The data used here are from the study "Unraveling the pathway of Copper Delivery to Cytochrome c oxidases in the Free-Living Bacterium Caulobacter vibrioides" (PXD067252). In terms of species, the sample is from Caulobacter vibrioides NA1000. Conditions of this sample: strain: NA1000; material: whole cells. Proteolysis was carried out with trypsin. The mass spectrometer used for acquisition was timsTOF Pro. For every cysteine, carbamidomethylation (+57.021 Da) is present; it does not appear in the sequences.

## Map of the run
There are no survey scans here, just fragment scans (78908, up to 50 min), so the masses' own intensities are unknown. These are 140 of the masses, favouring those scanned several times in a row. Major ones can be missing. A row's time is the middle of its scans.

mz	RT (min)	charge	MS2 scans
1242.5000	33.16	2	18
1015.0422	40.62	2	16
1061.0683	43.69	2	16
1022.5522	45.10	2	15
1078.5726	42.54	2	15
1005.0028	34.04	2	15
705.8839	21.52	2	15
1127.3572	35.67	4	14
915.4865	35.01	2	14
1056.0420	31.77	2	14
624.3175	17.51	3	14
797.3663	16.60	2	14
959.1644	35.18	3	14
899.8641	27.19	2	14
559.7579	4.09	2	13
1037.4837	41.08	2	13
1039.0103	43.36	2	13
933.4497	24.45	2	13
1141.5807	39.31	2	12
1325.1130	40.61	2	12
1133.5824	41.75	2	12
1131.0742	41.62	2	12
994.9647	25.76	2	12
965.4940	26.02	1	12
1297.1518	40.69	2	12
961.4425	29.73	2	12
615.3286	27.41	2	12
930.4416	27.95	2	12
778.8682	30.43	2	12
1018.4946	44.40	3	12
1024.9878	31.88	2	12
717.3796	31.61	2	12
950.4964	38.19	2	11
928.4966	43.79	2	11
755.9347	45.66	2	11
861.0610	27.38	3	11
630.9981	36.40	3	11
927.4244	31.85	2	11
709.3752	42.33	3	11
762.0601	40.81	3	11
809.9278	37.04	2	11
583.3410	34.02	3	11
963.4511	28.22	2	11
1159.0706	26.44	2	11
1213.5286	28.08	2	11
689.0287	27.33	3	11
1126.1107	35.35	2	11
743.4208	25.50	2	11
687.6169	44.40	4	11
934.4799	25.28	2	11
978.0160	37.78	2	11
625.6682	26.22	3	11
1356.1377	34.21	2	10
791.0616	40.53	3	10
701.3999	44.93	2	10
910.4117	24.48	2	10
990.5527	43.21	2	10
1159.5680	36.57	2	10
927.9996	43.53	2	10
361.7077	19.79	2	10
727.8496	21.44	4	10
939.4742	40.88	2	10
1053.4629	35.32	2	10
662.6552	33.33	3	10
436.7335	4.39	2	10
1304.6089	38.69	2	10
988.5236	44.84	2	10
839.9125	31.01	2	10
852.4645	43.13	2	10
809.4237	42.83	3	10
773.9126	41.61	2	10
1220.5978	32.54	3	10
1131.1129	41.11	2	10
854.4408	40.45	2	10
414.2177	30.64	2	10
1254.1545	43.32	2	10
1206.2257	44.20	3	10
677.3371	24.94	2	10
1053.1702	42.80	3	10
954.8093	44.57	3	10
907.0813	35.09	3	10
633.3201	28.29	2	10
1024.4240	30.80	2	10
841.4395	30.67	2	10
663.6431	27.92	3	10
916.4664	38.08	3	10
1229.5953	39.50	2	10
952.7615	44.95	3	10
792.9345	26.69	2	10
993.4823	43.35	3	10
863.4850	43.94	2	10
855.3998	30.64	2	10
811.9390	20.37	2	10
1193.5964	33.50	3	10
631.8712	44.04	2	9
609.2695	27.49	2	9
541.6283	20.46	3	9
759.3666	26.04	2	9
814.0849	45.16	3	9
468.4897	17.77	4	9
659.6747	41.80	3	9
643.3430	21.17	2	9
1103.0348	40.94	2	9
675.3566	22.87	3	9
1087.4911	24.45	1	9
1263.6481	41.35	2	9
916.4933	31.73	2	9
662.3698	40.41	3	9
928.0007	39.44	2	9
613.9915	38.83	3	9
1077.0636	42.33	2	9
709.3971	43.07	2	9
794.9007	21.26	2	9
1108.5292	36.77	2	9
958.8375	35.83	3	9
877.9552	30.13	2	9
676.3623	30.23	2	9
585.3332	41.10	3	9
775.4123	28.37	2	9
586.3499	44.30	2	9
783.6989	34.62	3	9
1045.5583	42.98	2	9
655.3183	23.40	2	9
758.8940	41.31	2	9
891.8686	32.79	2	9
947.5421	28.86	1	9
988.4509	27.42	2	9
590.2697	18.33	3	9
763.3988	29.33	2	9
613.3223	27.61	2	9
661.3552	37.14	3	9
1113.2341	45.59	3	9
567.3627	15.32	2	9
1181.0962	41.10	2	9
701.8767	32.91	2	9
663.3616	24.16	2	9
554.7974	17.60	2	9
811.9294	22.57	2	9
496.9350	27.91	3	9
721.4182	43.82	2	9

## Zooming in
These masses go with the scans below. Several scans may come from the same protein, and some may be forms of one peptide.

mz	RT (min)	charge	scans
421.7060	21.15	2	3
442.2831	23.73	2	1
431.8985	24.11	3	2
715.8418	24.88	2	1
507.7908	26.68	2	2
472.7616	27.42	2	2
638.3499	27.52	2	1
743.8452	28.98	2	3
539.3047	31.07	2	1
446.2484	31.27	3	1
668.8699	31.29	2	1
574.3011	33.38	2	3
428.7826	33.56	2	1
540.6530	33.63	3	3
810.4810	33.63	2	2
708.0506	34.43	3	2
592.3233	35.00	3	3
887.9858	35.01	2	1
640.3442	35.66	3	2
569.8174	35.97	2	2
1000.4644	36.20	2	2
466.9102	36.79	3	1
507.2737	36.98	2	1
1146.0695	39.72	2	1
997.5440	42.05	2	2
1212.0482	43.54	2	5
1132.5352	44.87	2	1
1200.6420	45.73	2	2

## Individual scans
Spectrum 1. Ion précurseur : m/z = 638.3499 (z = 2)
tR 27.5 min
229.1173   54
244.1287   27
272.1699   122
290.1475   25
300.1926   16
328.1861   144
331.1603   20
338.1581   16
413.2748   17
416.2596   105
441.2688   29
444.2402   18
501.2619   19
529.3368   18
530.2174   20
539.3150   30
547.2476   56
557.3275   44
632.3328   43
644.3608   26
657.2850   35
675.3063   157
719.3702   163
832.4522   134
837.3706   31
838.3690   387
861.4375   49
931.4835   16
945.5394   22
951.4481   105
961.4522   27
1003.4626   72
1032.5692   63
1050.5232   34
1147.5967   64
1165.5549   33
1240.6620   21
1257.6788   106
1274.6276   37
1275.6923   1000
Candidate peptides:
  KDSILSTDAGLR: 0.99
From: TonB-dependent receptor (CCNA_03023, A0A0H3CAJ6)
Peaks accounted for: 244.1287: b2; 331.1603: b3; 416.2596: y4; 444.2402: b4; 529.3368: a5; 539.3150: b5-18; 557.3275: b5; 632.3328: y6; 644.3608: b6; 719.3702: y7; 832.4522: y8; 931.4835: b9; 945.5394: y9; 1032.5692: y10; 1147.5967: y11; 1275.6923: parent

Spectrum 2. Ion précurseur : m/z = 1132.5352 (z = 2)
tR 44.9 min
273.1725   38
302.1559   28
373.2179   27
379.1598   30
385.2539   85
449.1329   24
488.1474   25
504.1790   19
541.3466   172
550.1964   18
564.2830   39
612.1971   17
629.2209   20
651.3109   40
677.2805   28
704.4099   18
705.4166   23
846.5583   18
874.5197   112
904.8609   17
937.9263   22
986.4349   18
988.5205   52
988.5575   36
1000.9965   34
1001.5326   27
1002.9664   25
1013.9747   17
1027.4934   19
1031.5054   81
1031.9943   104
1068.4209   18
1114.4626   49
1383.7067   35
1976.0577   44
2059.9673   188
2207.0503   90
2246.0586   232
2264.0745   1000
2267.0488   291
Candidate peptides:
  GFPVYSDDMTYNGLYGVLPR: 0.99
From: TonB-dependent receptor (CCNA_03023, A0A0H3CAJ6)
Peaks accounted for: 302.1559: b3; 379.1598: int. TYN; 385.2539: y3; 449.1329: int. SDDM; 541.3466: y5; 564.2830: b5; 651.3109: b6; 677.2805: int. PVYSDD; 704.4099: y6; 874.5197: y8; 988.5575: y9; 1383.7067: y12; 2059.9673: y18; 2207.0503: y19; 2264.0745: parent

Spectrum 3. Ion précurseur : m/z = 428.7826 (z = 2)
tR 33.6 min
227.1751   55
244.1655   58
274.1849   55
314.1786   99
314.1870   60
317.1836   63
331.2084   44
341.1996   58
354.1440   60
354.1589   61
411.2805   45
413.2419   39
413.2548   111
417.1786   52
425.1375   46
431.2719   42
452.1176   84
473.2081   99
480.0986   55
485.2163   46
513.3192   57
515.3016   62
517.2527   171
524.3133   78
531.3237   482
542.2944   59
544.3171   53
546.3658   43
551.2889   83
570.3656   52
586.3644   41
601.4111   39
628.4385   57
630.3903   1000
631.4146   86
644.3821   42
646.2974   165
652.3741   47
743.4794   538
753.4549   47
Candidate peptides:
  LLVTVGVR: 0.98
From: TonB-dependent receptor (CCNA_03023, A0A0H3CAJ6)
Peaks accounted for: 227.1751: b2; 274.1849: y2; 314.1786: y3-17; 331.2084: y3; 413.2548: y4-17; 513.3192: y5-18; 531.3237: y5; 630.3903: y6; 743.4794: y7

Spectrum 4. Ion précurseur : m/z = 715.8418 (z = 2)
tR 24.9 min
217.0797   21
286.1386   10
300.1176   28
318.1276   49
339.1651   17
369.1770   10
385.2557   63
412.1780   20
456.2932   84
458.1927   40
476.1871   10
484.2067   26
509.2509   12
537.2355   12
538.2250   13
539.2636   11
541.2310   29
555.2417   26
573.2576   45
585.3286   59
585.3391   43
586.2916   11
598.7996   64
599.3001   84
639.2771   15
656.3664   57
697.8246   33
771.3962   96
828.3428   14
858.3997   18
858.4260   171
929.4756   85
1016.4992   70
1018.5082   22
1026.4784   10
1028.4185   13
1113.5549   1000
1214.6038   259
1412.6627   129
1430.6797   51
Candidate peptides:
  TDTPSASDAEAPLR: 0.99
From: UvrABC system protein C (uvrC, Q9A4F3)
Peaks accounted for: 217.0797: b2; 286.1386: int. TPS; 300.1176: b3-18; 318.1276: b3; 369.1770: int. AEAP; 385.2557: y3; 456.2932: y4; 484.2067: b5-18; 555.2417: b6-18; 573.2576: b6; 585.3391: y5; 598.7996: y12-18(2+); 599.3001: y12-17(2+); 656.3664: y6; 771.3962: y7; 828.3428: b9-18; 858.4260: y8; 929.4756: y9; 1016.4992: y10; 1028.4185: b11-18; 1113.5549: y11; 1214.6038: y12; 1430.6797: parent

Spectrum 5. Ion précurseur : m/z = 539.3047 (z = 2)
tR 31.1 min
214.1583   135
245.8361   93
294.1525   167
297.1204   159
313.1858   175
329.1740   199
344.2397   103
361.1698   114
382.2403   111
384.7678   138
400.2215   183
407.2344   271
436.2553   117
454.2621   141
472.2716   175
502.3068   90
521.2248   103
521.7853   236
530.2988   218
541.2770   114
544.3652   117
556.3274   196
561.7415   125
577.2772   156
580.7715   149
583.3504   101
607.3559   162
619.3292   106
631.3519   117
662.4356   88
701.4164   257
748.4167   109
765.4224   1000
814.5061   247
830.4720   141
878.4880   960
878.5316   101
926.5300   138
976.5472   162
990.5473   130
Candidate peptides:
  AQLSASILM(+15.99)K: 0.99
From: Carboxypeptidase G2 (CCNA_01677, A0A0H3C8N3)
Peaks accounted for: 294.1525: y2; 313.1858: b3; 400.2215: b4; 407.2344: y3; 502.3068: y4-18; 530.2988: parent-18(2+); 607.3559: y5; 765.4224: y7; 814.5061: y8-64; 878.4880: y8

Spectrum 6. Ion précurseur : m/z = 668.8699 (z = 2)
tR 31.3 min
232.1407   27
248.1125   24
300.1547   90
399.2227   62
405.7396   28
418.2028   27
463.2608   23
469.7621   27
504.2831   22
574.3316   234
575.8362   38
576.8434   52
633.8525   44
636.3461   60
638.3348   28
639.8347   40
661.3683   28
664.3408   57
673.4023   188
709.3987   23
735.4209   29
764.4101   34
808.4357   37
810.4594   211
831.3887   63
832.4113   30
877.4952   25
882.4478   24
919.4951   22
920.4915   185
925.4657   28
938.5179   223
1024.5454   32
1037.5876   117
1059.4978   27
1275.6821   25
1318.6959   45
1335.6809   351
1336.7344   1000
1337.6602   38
Candidate peptides:
  ADLVQHVLTNAR: 0.99
From: UvrABC system protein C (uvrC, Q9A4F3)
Peaks accounted for: 300.1547: b3; 399.2227: b4; 405.7396: y7(2+); 469.7621: y8(2+); 574.3316: y5; 575.8362: y10(2+); 636.3461: a6; 664.3408: b6; 673.4023: y6; 810.4594: y7; 938.5179: y8; 1037.5876: y9; 1336.7344: parent

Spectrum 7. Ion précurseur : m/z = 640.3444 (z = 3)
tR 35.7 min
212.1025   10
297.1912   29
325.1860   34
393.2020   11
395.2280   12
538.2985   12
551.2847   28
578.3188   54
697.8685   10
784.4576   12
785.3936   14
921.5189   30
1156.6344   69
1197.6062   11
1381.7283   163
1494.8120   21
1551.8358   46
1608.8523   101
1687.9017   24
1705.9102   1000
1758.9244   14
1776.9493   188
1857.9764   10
Candidate peptides:
  AAAPGGLPEPHHLYITFK: 0.99
From: Adapter for ClpXP proteolysis of tmRNA-tagged proteins SspB (sspB, A0A0H3C8F2)
Peaks accounted for: 212.1025: int. PGG; 325.1860: int. PGGL; 395.2280: y3; 538.2985: b7; 551.2847: int. PGGLPE; 578.3188: y9(2+); 784.4576: y6; 921.5189: y7; 1381.7283: y11; 1494.8120: y12; 1551.8358: y13; 1608.8523: y14; 1687.9017: y15-18; 1705.9102: y15; 1758.9244: y16-18; 1776.9493: y16

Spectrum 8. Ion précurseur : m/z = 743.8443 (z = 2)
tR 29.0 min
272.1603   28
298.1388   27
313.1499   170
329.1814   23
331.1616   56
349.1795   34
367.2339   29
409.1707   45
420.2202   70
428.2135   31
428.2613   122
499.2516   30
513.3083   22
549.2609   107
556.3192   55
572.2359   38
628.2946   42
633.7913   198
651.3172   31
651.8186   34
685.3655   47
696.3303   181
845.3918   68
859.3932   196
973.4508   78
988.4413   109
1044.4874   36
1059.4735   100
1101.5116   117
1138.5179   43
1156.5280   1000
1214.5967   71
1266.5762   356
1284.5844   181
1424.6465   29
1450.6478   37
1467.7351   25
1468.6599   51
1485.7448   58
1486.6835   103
Candidate peptides:
  TTQPAEYFEASSR: 0.99
From: TonB-dependent receptor (CCNA_03023, A0A0H3CAJ6)
Peaks accounted for: 298.1388: int. PAE; 313.1499: b3-18; 331.1616: b3; 349.1795: y3; 420.2202: y4; 428.2135: b4; 499.2516: b5; 549.2609: y5; 628.2946: b6; 633.7913: y11-18(2+); 696.3303: y6; 859.3932: y7; 988.4413: y8; 1059.4735: y9; 1156.5280: y10; 1266.5762: y11-18; 1284.5844: y11; 1486.6835: parent
Likely co-fragmented peptide: AISLGAQCEGAPGVR [z=2] - 272.1603: b3; 428.2613: y4; 556.3192: y6; 685.3655: y7; 845.3918: y8; 973.4508: y9; 1044.4874: y10; 1101.5116: y11; 1214.5967: y12

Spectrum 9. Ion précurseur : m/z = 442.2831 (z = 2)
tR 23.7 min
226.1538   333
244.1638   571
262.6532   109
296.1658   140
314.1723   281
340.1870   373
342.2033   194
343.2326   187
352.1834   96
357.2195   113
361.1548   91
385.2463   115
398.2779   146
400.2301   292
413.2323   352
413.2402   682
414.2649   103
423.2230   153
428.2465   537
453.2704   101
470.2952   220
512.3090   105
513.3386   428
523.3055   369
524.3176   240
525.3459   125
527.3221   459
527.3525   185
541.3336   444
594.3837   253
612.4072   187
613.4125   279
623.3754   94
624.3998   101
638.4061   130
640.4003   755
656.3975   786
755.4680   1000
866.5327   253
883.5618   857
Candidate peptides:
  KVEIAVPK: 0.99
From: UvrABC system protein C (uvrC, Q9A4F3)
Peaks accounted for: 226.1538: y2-18; 244.1638: y2; 262.6532: b5-17(2+); 314.1723: int. EIA; 340.1870: b3-17; 342.2033: int. VEI; 343.2326: y3; 413.2402: int. VEIA; 414.2649: y4; 453.2704: b4-17; 470.2952: b4; 513.3386: a5; 527.3525: y5; 541.3336: b5; 612.4072: a6; 623.3754: b6-17; 640.4003: b6; 656.3975: y6; 755.4680: y7; 883.5618: parent

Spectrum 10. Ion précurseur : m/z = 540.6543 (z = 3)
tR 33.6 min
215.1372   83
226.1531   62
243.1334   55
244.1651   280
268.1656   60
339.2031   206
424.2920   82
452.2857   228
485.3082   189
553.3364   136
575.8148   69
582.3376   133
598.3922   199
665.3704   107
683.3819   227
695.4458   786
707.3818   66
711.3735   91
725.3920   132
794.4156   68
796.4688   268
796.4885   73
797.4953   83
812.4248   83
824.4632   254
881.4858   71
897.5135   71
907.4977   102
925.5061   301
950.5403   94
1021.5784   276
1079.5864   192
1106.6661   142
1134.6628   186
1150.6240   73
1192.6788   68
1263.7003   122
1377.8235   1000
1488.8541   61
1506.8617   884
Candidate peptides:
  IEGARPTVTPLGAIPK: 0.99
From: TonB-dependent receptor (CCNA_03023, A0A0H3CAJ6)
Peaks accounted for: 215.1372: a2; 226.1531: y2-18; 243.1334: b2; 244.1651: y2; 268.1656: int. PLG; 339.2031: int. PLGA; 452.2857: int. PLGAI; 485.3082: y5; 598.3922: y6; 695.4458: y7; 707.3818: b7-18; 725.3920: b7; 796.4688: a8; 796.4885: y8; 824.4632: b8; 897.5135: a9; 907.4977: b9-18; 925.5061: b9; 1192.6788: b12; 1263.7003: b13; 1377.8235: y14; 1488.8541: y15-18; 1506.8617: y15

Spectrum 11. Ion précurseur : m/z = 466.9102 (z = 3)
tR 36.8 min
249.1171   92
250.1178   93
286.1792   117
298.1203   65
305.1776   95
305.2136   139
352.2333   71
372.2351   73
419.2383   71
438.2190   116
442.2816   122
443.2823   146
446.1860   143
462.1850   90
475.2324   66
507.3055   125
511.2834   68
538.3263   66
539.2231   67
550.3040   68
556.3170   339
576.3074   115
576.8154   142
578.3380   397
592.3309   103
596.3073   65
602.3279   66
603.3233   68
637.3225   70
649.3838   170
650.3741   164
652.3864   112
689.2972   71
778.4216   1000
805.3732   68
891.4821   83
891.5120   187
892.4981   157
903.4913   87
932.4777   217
Candidate peptides:
  TFAGMIEAAGFKR: 0.90
From: Ubiquinone/menaquinone biosynthesis C-methyltransferase UbiE (ubiE, B8GVY5)
Peaks accounted for: 507.3055: y4; 578.3380: y5; 649.3838: y6; 778.4216: y7; 891.5120: y8

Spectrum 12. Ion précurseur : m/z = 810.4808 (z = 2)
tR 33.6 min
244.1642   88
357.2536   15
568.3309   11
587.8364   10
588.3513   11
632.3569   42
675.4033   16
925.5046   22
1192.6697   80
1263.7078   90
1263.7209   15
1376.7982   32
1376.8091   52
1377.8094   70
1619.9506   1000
Same neutral mass as scan 10, in a different charge state and at about the same time. The peaks in common include that scan's b9, b12, b13, y2 and y14.
Candidate peptides:
  IEGARPTVTPLGAIPK: 0.90
From: TonB-dependent receptor (CCNA_03023, A0A0H3CAJ6)
Peaks accounted for: 244.1642: y2; 357.2536: y3; 568.3309: b11(2+); 587.8364: b12-18(2+); 632.3569: b13(2+); 925.5046: b9; 1192.6697: b12; 1263.7078: b13; 1376.7982: b14; 1377.8094: y14; 1619.9506: parent

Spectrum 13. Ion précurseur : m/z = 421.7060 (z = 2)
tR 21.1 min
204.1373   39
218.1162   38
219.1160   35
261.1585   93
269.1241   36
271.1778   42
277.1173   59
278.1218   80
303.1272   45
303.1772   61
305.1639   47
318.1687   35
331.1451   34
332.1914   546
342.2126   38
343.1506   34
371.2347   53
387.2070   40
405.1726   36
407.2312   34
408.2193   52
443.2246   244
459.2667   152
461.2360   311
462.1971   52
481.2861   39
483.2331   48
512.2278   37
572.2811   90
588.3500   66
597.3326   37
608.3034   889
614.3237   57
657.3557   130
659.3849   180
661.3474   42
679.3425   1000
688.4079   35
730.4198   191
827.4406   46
Candidate peptides:
  YAFEAGGK: 0.99
From: TonB-dependent receptor (CCNA_03023, A0A0H3CAJ6)
Peaks accounted for: 204.1373: y2; 261.1585: y3; 277.1173: int. FE; 332.1914: y4; 443.2246: y5-18; 461.2360: y5; 608.3034: y6; 679.3425: y7

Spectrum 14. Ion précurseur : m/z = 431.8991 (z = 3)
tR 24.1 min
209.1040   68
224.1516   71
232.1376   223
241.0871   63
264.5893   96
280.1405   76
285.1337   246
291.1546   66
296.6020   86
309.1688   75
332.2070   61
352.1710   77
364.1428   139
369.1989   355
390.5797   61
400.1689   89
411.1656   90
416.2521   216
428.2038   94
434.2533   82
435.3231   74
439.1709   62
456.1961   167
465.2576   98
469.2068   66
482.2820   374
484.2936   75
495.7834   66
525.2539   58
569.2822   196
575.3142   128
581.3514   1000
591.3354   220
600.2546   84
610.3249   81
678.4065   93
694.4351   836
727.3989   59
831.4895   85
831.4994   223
Candidate peptides:
  GSGNFHIVIHGR: 0.99
From: Carboxypeptidase G2 (CCNA_01677, A0A0H3C8N3)
Peaks accounted for: 232.1376: y2; 285.1337: int. FH; 352.1710: y3-17; 369.1989: y3; 416.2521: y7(2+); 456.1961: int. GNFH; 465.2576: y4-17; 482.2820: y4; 575.3142: y10(2+); 581.3514: y5; 600.2546: b6; 610.3249: y11-17(2+); 694.4351: y6; 831.4994: y7

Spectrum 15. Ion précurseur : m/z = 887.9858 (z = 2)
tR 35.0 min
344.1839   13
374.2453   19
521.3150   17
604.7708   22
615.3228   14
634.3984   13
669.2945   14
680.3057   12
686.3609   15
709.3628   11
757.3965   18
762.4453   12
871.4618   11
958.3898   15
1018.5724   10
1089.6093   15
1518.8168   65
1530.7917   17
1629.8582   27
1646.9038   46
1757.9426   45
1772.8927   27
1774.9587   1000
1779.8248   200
Candidate peptides:
  GAKPFNAAQQQLFGAVK: 0.99
From: Carboxypeptidase G2 (CCNA_01677, A0A0H3C8N3)
Peaks accounted for: 374.2453: y4; 521.3150: y5; 615.3228: b6; 634.3984: y6; 686.3609: b7; 757.3965: b8; 762.4453: y7; 1018.5724: y9; 1089.6093: y10; 1518.8168: y14; 1629.8582: y15-17; 1646.9038: y15; 1774.9587: parent

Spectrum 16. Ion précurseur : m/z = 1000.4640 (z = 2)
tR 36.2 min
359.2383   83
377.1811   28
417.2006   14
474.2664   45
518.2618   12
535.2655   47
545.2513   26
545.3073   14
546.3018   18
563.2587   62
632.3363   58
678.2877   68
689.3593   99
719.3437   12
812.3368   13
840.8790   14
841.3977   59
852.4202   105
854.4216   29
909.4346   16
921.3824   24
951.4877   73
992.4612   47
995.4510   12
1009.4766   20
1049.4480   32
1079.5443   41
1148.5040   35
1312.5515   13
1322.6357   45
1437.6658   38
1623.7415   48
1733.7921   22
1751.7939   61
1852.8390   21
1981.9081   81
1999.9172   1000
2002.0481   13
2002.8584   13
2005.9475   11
Candidate peptides:
  FTAGWDGGEQVYGSADIAR: 0.99
From: TonB-dependent receptor (CCNA_03023, A0A0H3CAJ6)
Peaks accounted for: 359.2383: y3; 377.1811: b4; 474.2664: y4; 535.2655: a5; 545.2513: b5-18; 545.3073: y5; 563.2587: b5; 632.3363: y6; 678.2877: b6; 689.3593: y7; 719.3437: y14(2+); 840.8790: y16(2+); 852.4202: y8; 921.3824: b9; 951.4877: y9; 1049.4480: b10; 1079.5443: y10; 1148.5040: b11; 1322.6357: y13; 1437.6658: y14; 1623.7415: y15; 1733.7921: y17-18; 1751.7939: y17; 1852.8390: y18; 1999.9172: parent

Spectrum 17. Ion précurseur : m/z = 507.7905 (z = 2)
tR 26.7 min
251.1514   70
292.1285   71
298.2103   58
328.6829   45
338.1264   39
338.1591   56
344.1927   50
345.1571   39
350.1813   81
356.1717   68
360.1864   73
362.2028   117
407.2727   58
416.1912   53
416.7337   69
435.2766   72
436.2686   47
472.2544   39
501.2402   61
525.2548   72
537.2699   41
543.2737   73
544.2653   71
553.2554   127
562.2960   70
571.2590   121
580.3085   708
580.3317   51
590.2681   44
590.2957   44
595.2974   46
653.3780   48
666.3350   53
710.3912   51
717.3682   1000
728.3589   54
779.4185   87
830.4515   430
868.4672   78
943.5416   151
Candidate peptides:
  ALLHAFGSAK: 0.99
From: UvrABC system protein C (uvrC, Q9A4F3)
Peaks accounted for: 251.1514: int. LH; 292.1285: int. FGS; 298.2103: b3; 344.1927: y4-18; 350.1813: y7-18(2+); 356.1717: int. HAF; 362.2028: y4; 435.2766: b4; 562.2960: y6-18; 580.3085: y6; 653.3780: b6; 710.3912: b7; 717.3682: y7; 779.4185: b8-18; 830.4515: y8; 868.4672: b9; 943.5416: y9

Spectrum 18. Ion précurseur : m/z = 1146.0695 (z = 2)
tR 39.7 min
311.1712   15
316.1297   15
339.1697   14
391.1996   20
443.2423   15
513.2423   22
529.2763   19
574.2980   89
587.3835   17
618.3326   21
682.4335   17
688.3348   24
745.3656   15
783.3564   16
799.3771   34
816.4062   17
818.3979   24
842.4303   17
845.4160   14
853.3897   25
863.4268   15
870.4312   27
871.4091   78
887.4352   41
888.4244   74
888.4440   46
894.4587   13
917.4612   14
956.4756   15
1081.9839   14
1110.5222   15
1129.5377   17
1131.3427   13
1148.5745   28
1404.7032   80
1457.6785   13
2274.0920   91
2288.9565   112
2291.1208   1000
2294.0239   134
Candidate peptides:
  GANAFLNGAAPGGSGVGGAFNLM(+15.99)PK: 0.90
From: TonB-dependent receptor (CCNA_03023, A0A0H3CAJ6)
Peaks accounted for: 391.1996: y3; 574.2980: b6; 618.3326: y5; 688.3348: b7; 745.3656: b8; 799.3771: b9-17; 816.4062: b9; 887.4352: b10; 888.4440: b10 iso1; 1404.7032: y15; 2291.1208: parent

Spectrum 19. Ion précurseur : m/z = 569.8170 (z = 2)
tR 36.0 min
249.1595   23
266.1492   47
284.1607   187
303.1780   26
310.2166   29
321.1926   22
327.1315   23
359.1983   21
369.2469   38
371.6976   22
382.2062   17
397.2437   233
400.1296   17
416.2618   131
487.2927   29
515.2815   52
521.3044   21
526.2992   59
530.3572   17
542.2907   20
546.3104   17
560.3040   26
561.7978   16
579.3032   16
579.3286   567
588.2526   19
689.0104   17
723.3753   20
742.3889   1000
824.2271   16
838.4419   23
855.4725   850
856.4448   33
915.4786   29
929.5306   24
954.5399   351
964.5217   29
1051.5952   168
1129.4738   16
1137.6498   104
Candidate peptides:
  SPVLYYLQR: 0.99
From: UvrABC system protein C (uvrC, Q9A4F3)
Peaks accounted for: 266.1492: b3-18; 284.1607: b3; 303.1780: y2; 327.1315: int. YY; 369.2469: a4; 371.6976: y5(2+); 397.2437: b4; 416.2618: y3; 526.2992: y8(2+); 560.3040: b5; 579.3286: y4; 723.3753: b6; 742.3889: y5; 838.4419: y6-17; 855.4725: y6; 954.5399: y7; 964.5217: b8; 1051.5952: y8

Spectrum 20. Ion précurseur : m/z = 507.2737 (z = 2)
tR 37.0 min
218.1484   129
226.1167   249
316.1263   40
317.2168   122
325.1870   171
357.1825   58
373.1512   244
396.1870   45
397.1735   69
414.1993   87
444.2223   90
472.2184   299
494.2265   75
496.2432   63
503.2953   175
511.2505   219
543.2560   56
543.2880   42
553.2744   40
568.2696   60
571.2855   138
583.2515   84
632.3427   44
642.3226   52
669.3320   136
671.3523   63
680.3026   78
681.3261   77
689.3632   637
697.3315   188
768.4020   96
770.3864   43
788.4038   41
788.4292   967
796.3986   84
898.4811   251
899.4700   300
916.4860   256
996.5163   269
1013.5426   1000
Candidate peptides:
  PQVGEWVAK: 0.99
From: Ubiquinone/menaquinone biosynthesis C-methyltransferase UbiE (ubiE, B8GVY5)
Peaks accounted for: 218.1484: y2; 226.1167: b2; 316.1263: int. EW; 317.2168: y3; 325.1870: b3; 373.1512: int. GEW; 414.1993: int. QVGE; 472.2184: int. VGEW; 494.2265: b5-17; 503.2953: y4; 511.2505: b5; 632.3427: y5; 669.3320: a6; 671.3523: y6-18; 680.3026: b6-17; 689.3632: y6; 697.3315: b6; 768.4020: a7; 788.4292: y7; 796.3986: b7; 898.4811: y8-18; 899.4700: y8-17; 916.4860: y8; 1013.5426: parent

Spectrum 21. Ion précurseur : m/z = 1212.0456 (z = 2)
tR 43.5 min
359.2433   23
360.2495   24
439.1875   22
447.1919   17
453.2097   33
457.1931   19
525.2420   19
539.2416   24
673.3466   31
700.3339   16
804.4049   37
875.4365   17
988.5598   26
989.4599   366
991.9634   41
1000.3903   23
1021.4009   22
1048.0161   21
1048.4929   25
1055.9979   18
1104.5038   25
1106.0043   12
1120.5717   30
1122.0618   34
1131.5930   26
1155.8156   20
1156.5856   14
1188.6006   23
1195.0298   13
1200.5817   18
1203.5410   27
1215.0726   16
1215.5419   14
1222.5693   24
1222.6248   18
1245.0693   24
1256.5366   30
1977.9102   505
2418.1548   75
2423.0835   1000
Candidate peptides:
  SQTEPPEDLMQYEAMAQDALR: 0.90
From: Adapter for ClpXP proteolysis of tmRNA-tagged proteins SspB (sspB, A0A0H3C8F2)
Peaks accounted for: 359.2433: y3; 804.4049: y7; 875.4365: y8; 989.4599: y17(2+); 1104.5038: y19(2+); 1203.5410: parent-17(2+); 1256.5366: b11; 1977.9102: y17; 2423.0835: parent

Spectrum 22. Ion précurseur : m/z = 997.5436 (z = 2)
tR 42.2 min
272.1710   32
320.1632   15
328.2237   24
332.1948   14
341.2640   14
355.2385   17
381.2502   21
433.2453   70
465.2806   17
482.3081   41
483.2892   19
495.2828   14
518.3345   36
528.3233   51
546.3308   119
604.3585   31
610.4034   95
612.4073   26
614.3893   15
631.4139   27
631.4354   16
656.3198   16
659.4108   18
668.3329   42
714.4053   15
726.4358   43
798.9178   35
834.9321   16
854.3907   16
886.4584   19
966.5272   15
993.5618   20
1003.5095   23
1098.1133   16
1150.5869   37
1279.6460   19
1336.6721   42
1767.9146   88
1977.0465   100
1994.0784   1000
Candidate peptides:
  IITAFLGQFYDDKPIPR: 0.99
From: UvrABC system protein C (uvrC, Q9A4F3)
Peaks accounted for: 272.1710: y2; 328.2237: b3; 332.1948: int. AFL; 381.2502: b4-18; 433.2453: int. ITAF; 465.2806: y4-17; 482.3081: y4; 518.3345: a5; 528.3233: b5-18; 546.3308: b5; 610.4034: y5; 631.4139: a6; 659.4108: b6; 668.3329: y11(2+); 1003.5095: y8; 1150.5869: y9; 1767.9146: y15; 1994.0784: parent

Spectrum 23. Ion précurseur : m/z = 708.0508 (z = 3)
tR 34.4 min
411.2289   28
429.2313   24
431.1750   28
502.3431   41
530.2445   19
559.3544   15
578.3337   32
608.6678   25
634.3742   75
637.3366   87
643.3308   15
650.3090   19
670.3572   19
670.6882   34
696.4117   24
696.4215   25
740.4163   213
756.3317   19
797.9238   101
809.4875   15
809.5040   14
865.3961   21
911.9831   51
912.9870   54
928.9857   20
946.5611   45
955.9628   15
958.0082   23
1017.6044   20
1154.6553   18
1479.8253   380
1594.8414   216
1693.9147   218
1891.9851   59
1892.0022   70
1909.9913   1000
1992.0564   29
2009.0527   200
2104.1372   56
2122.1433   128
Candidate peptides:
  IVSEVDPDLHAHLHGLITR: 0.99
From: Carboxypeptidase G2 (CCNA_01677, A0A0H3C8N3)
Peaks accounted for: 411.2289: b4-18; 429.2313: b4; 431.1750: int. SEVD; 502.3431: y4; 559.3544: y5; 634.3742: y11(2+); 637.3366: y17(3+); 643.3308: b6; 670.3572: y18(3+); 670.6882: y18(3+) iso1; 696.4117: y6; 740.4163: y13(2+); 797.9238: y14(2+); 809.5040: y7; 911.9831: y16(2+); 946.5611: y8; 1017.6044: y9; 1154.6553: y10; 1479.8253: y13; 1594.8414: y14; 1693.9147: y15; 1891.9851: y17-18; 1909.9913: y17; 1992.0564: y18-17; 2009.0527: y18; 2122.1433: parent

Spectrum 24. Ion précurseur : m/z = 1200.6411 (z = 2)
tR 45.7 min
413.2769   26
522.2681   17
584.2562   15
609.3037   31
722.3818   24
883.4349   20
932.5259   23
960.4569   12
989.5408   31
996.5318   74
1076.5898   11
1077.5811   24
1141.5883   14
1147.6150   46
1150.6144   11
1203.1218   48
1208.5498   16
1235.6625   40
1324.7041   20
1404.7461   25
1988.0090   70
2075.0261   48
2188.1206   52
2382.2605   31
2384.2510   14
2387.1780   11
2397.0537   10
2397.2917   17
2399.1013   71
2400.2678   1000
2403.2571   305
Candidate peptides:
  VLLSPDEEIGSIASGPILSEFAR: 0.99
From: Carboxypeptidase G2 (CCNA_01677, A0A0H3C8N3)
Peaks accounted for: 413.2769: b4; 522.2681: y4; 584.2562: int. PDEEI; 609.3037: y5; 722.3818: y6; 883.4349: b8; 932.5259: y8; 989.5408: y9; 996.5318: b9; 1076.5898: y10; 1147.6150: y11; 1235.6625: b12-18; 1324.7041: b13; 1404.7461: y14; 1988.0090: y19; 2075.0261: y20; 2188.1206: y21; 2400.2678: parent

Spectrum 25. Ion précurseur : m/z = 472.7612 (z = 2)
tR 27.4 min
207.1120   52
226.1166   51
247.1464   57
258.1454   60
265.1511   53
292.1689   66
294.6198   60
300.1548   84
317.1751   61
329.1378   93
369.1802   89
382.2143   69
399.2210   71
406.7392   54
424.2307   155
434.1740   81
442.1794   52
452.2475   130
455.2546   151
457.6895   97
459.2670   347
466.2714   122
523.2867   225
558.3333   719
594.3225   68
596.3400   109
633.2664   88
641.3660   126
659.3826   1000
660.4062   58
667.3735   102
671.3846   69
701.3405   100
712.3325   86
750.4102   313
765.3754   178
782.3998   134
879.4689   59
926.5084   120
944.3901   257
Candidate peptides:
  DGLTVNVAR: 0.90
From: Carboxypeptidase G2 (CCNA_01677, A0A0H3C8N3)
Peaks accounted for: 258.1454: a3; 369.1802: b4-18; 406.7392: y8-17(2+); 459.2670: y4; 558.3333: y5; 641.3660: y6-18; 659.3826: y6

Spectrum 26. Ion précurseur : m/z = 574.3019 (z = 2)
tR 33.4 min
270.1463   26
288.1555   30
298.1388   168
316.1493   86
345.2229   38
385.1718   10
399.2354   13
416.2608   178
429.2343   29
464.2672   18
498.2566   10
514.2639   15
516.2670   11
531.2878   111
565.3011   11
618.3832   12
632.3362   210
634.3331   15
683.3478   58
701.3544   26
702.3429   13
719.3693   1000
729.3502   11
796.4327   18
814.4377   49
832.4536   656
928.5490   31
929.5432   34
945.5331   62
Against scan 1, the neutral mass is about 128.10 Da lighter. Recurring here: scan 1's y4, y6, y7, y8 and y9. Shifted by that mass: that scan's b4 to 316.1493 (b3 here), b5 to 429.2343 (b4 here), b6 to 516.2670 (b5 here).
Candidate peptides:
  DSILSTDAGLR: 0.99
From: TonB-dependent receptor (CCNA_03023, A0A0H3CAJ6)
Peaks accounted for: 288.1555: a3; 298.1388: b3-18; 316.1493: b3; 345.2229: y3; 399.2354: y4-17; 416.2608: y4; 429.2343: b4; 464.2672: y9-18(2+); 498.2566: b5-18; 514.2639: y5-17; 516.2670: b5; 531.2878: y5; 565.3011: parent-18(2+); 632.3362: y6; 701.3544: y7-18; 702.3429: y7-17; 719.3693: y7; 814.4377: y8-18; 832.4536: y8; 945.5331: y9

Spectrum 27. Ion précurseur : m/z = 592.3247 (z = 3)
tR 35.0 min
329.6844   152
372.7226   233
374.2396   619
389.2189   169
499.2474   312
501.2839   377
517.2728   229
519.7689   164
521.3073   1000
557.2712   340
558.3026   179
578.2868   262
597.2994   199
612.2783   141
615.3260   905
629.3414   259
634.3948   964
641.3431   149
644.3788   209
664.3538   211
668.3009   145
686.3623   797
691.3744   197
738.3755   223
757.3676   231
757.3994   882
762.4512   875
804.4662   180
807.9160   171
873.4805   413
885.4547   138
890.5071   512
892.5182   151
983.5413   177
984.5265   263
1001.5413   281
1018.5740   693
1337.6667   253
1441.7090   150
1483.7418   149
Same neutral mass as scan 15, at another charge and at about the same time. Recurring here: that scan's b6, b7, b8, y4, y5, y6, y7 and y9.
Candidate peptides:
  GAKPFNAAQQQLFGAVK: 0.99
From: Carboxypeptidase G2 (CCNA_01677, A0A0H3C8N3)
Peaks accounted for: 374.2396: y4; 389.2189: int. QLF; 501.2839: b5; 521.3073: y5; 615.3260: b6; 629.3414: y12-17(2+); 634.3948: y6; 686.3623: b7; 757.3994: b8; 762.4512: y7; 873.4805: y8-17; 885.4547: b9; 890.5071: y8; 1001.5413: y9-17; 1018.5740: y9; 1441.7090: b14-17

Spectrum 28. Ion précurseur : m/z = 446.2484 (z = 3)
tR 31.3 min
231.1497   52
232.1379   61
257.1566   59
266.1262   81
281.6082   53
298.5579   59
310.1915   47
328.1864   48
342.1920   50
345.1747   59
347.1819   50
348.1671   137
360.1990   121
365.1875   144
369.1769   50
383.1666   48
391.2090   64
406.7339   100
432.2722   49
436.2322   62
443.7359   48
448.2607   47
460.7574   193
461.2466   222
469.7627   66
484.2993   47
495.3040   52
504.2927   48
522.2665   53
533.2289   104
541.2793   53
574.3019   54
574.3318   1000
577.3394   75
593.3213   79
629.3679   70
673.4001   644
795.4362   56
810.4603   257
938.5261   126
Same neutral mass as scan 6, in a different charge state and at about the same time. The peaks in common include that scan's y5, y6, y7, y8 and y8(2+).
Candidate peptides:
  ADLVQHVLTNAR: 0.99
From: UvrABC system protein C (uvrC, Q9A4F3)
Peaks accounted for: 266.1262: int. QH; 328.1864: int. DLV; 342.1920: y3-18; 360.1990: y3; 460.7574: y8-18(2+); 461.2466: y4; 469.7627: y8(2+); 574.3318: y5; 673.4001: y6; 810.4603: y7; 938.5261: y8

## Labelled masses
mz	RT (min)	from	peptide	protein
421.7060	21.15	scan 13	YAFEAGGK	TonB-dependent receptor (A0A0H3CAJ6)
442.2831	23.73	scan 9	KVEIAVPK	uvrC
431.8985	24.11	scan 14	GSGNFHIVIHGR	Carboxypeptidase G2 (A0A0H3C8N3)
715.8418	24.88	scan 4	TDTPSASDAEAPLR	uvrC
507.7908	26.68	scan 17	ALLHAFGSAK	uvrC
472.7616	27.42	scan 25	DGLTVNVAR	Carboxypeptidase G2 (A0A0H3C8N3)
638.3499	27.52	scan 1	KDSILSTDAGLR	TonB-dependent receptor (A0A0H3CAJ6)
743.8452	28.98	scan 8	TTQPAEYFEASSR	TonB-dependent receptor (A0A0H3CAJ6)
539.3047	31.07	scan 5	AQLSASILM(+15.99)K	Carboxypeptidase G2 (A0A0H3C8N3)
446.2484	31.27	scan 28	ADLVQHVLTNAR	uvrC
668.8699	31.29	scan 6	ADLVQHVLTNAR	uvrC
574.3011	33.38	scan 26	DSILSTDAGLR	TonB-dependent receptor (A0A0H3CAJ6)
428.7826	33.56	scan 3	LLVTVGVR	TonB-dependent receptor (A0A0H3CAJ6)
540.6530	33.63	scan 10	IEGARPTVTPLGAIPK	TonB-dependent receptor (A0A0H3CAJ6)
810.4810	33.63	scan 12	IEGARPTVTPLGAIPK	TonB-dependent receptor (A0A0H3CAJ6)
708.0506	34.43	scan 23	IVSEVDPDLHAHLHGLITR	Carboxypeptidase G2 (A0A0H3C8N3)
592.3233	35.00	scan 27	GAKPFNAAQQQLFGAVK	Carboxypeptidase G2 (A0A0H3C8N3)
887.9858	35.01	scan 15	GAKPFNAAQQQLFGAVK	Carboxypeptidase G2 (A0A0H3C8N3)
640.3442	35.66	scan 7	AAAPGGLPEPHHLYITFK	sspB
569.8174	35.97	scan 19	SPVLYYLQR	uvrC
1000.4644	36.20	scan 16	FTAGWDGGEQVYGSADIAR	TonB-dependent receptor (A0A0H3CAJ6)
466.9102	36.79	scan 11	TFAGMIEAAGFKR	ubiE
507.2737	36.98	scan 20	PQVGEWVAK	ubiE
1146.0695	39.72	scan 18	GANAFLNGAAPGGSGVGGAFNLM(+15.99)PK	TonB-dependent receptor (A0A0H3CAJ6)
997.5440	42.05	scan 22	IITAFLGQFYDDKPIPR	uvrC
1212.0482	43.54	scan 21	SQTEPPEDLMQYEAMAQDALR	sspB
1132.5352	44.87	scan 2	GFPVYSDDMTYNGLYGVLPR	TonB-dependent receptor (A0A0H3CAJ6)
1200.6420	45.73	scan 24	VLLSPDEEIGSIASGPILSEFAR	Carboxypeptidase G2 (A0A0H3C8N3)

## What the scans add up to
- Scans 1, 2, 3, 8, 10, 12, 13, 16, 18 and 26: 9 peptides of TonB-dependent receptor (CCNA_03023, A0A0H3CAJ6). These scans cover residues 117-136, 152-176, 186-204, 261-276, 348-359, 444-451, 550-562 and 669-676 of its 721 residues.
- Scans 4, 6, 9, 17, 19, 22 and 28: 6 peptides of UvrABC system protein C (uvrC, Q9A4F3). These scans cover residues 2-15, 324-340, 365-372, 377-388, 553-561 and 600-609 of its 640 residues.
- Scans 5, 14, 15, 23, 24, 25 and 27: 6 peptides of Carboxypeptidase G2 (CCNA_01677, A0A0H3C8N3). These scans cover residues 159-181, 204-215, 248-256, 294-329 and 387-396 of its 414 residues.
- Scans 7 and 21: 2 peptides of Adapter for ClpXP proteolysis of tmRNA-tagged proteins SspB (sspB, A0A0H3C8F2). These scans cover residues 2-22 and 32-49 of its 162 residues.
- Scans 11 and 20: 2 peptides of Ubiquinone/menaquinone biosynthesis C-methyltransferase UbiE (ubiE, B8GVY5). These scans cover residues 193-201 and 221-233 of its 252 residues.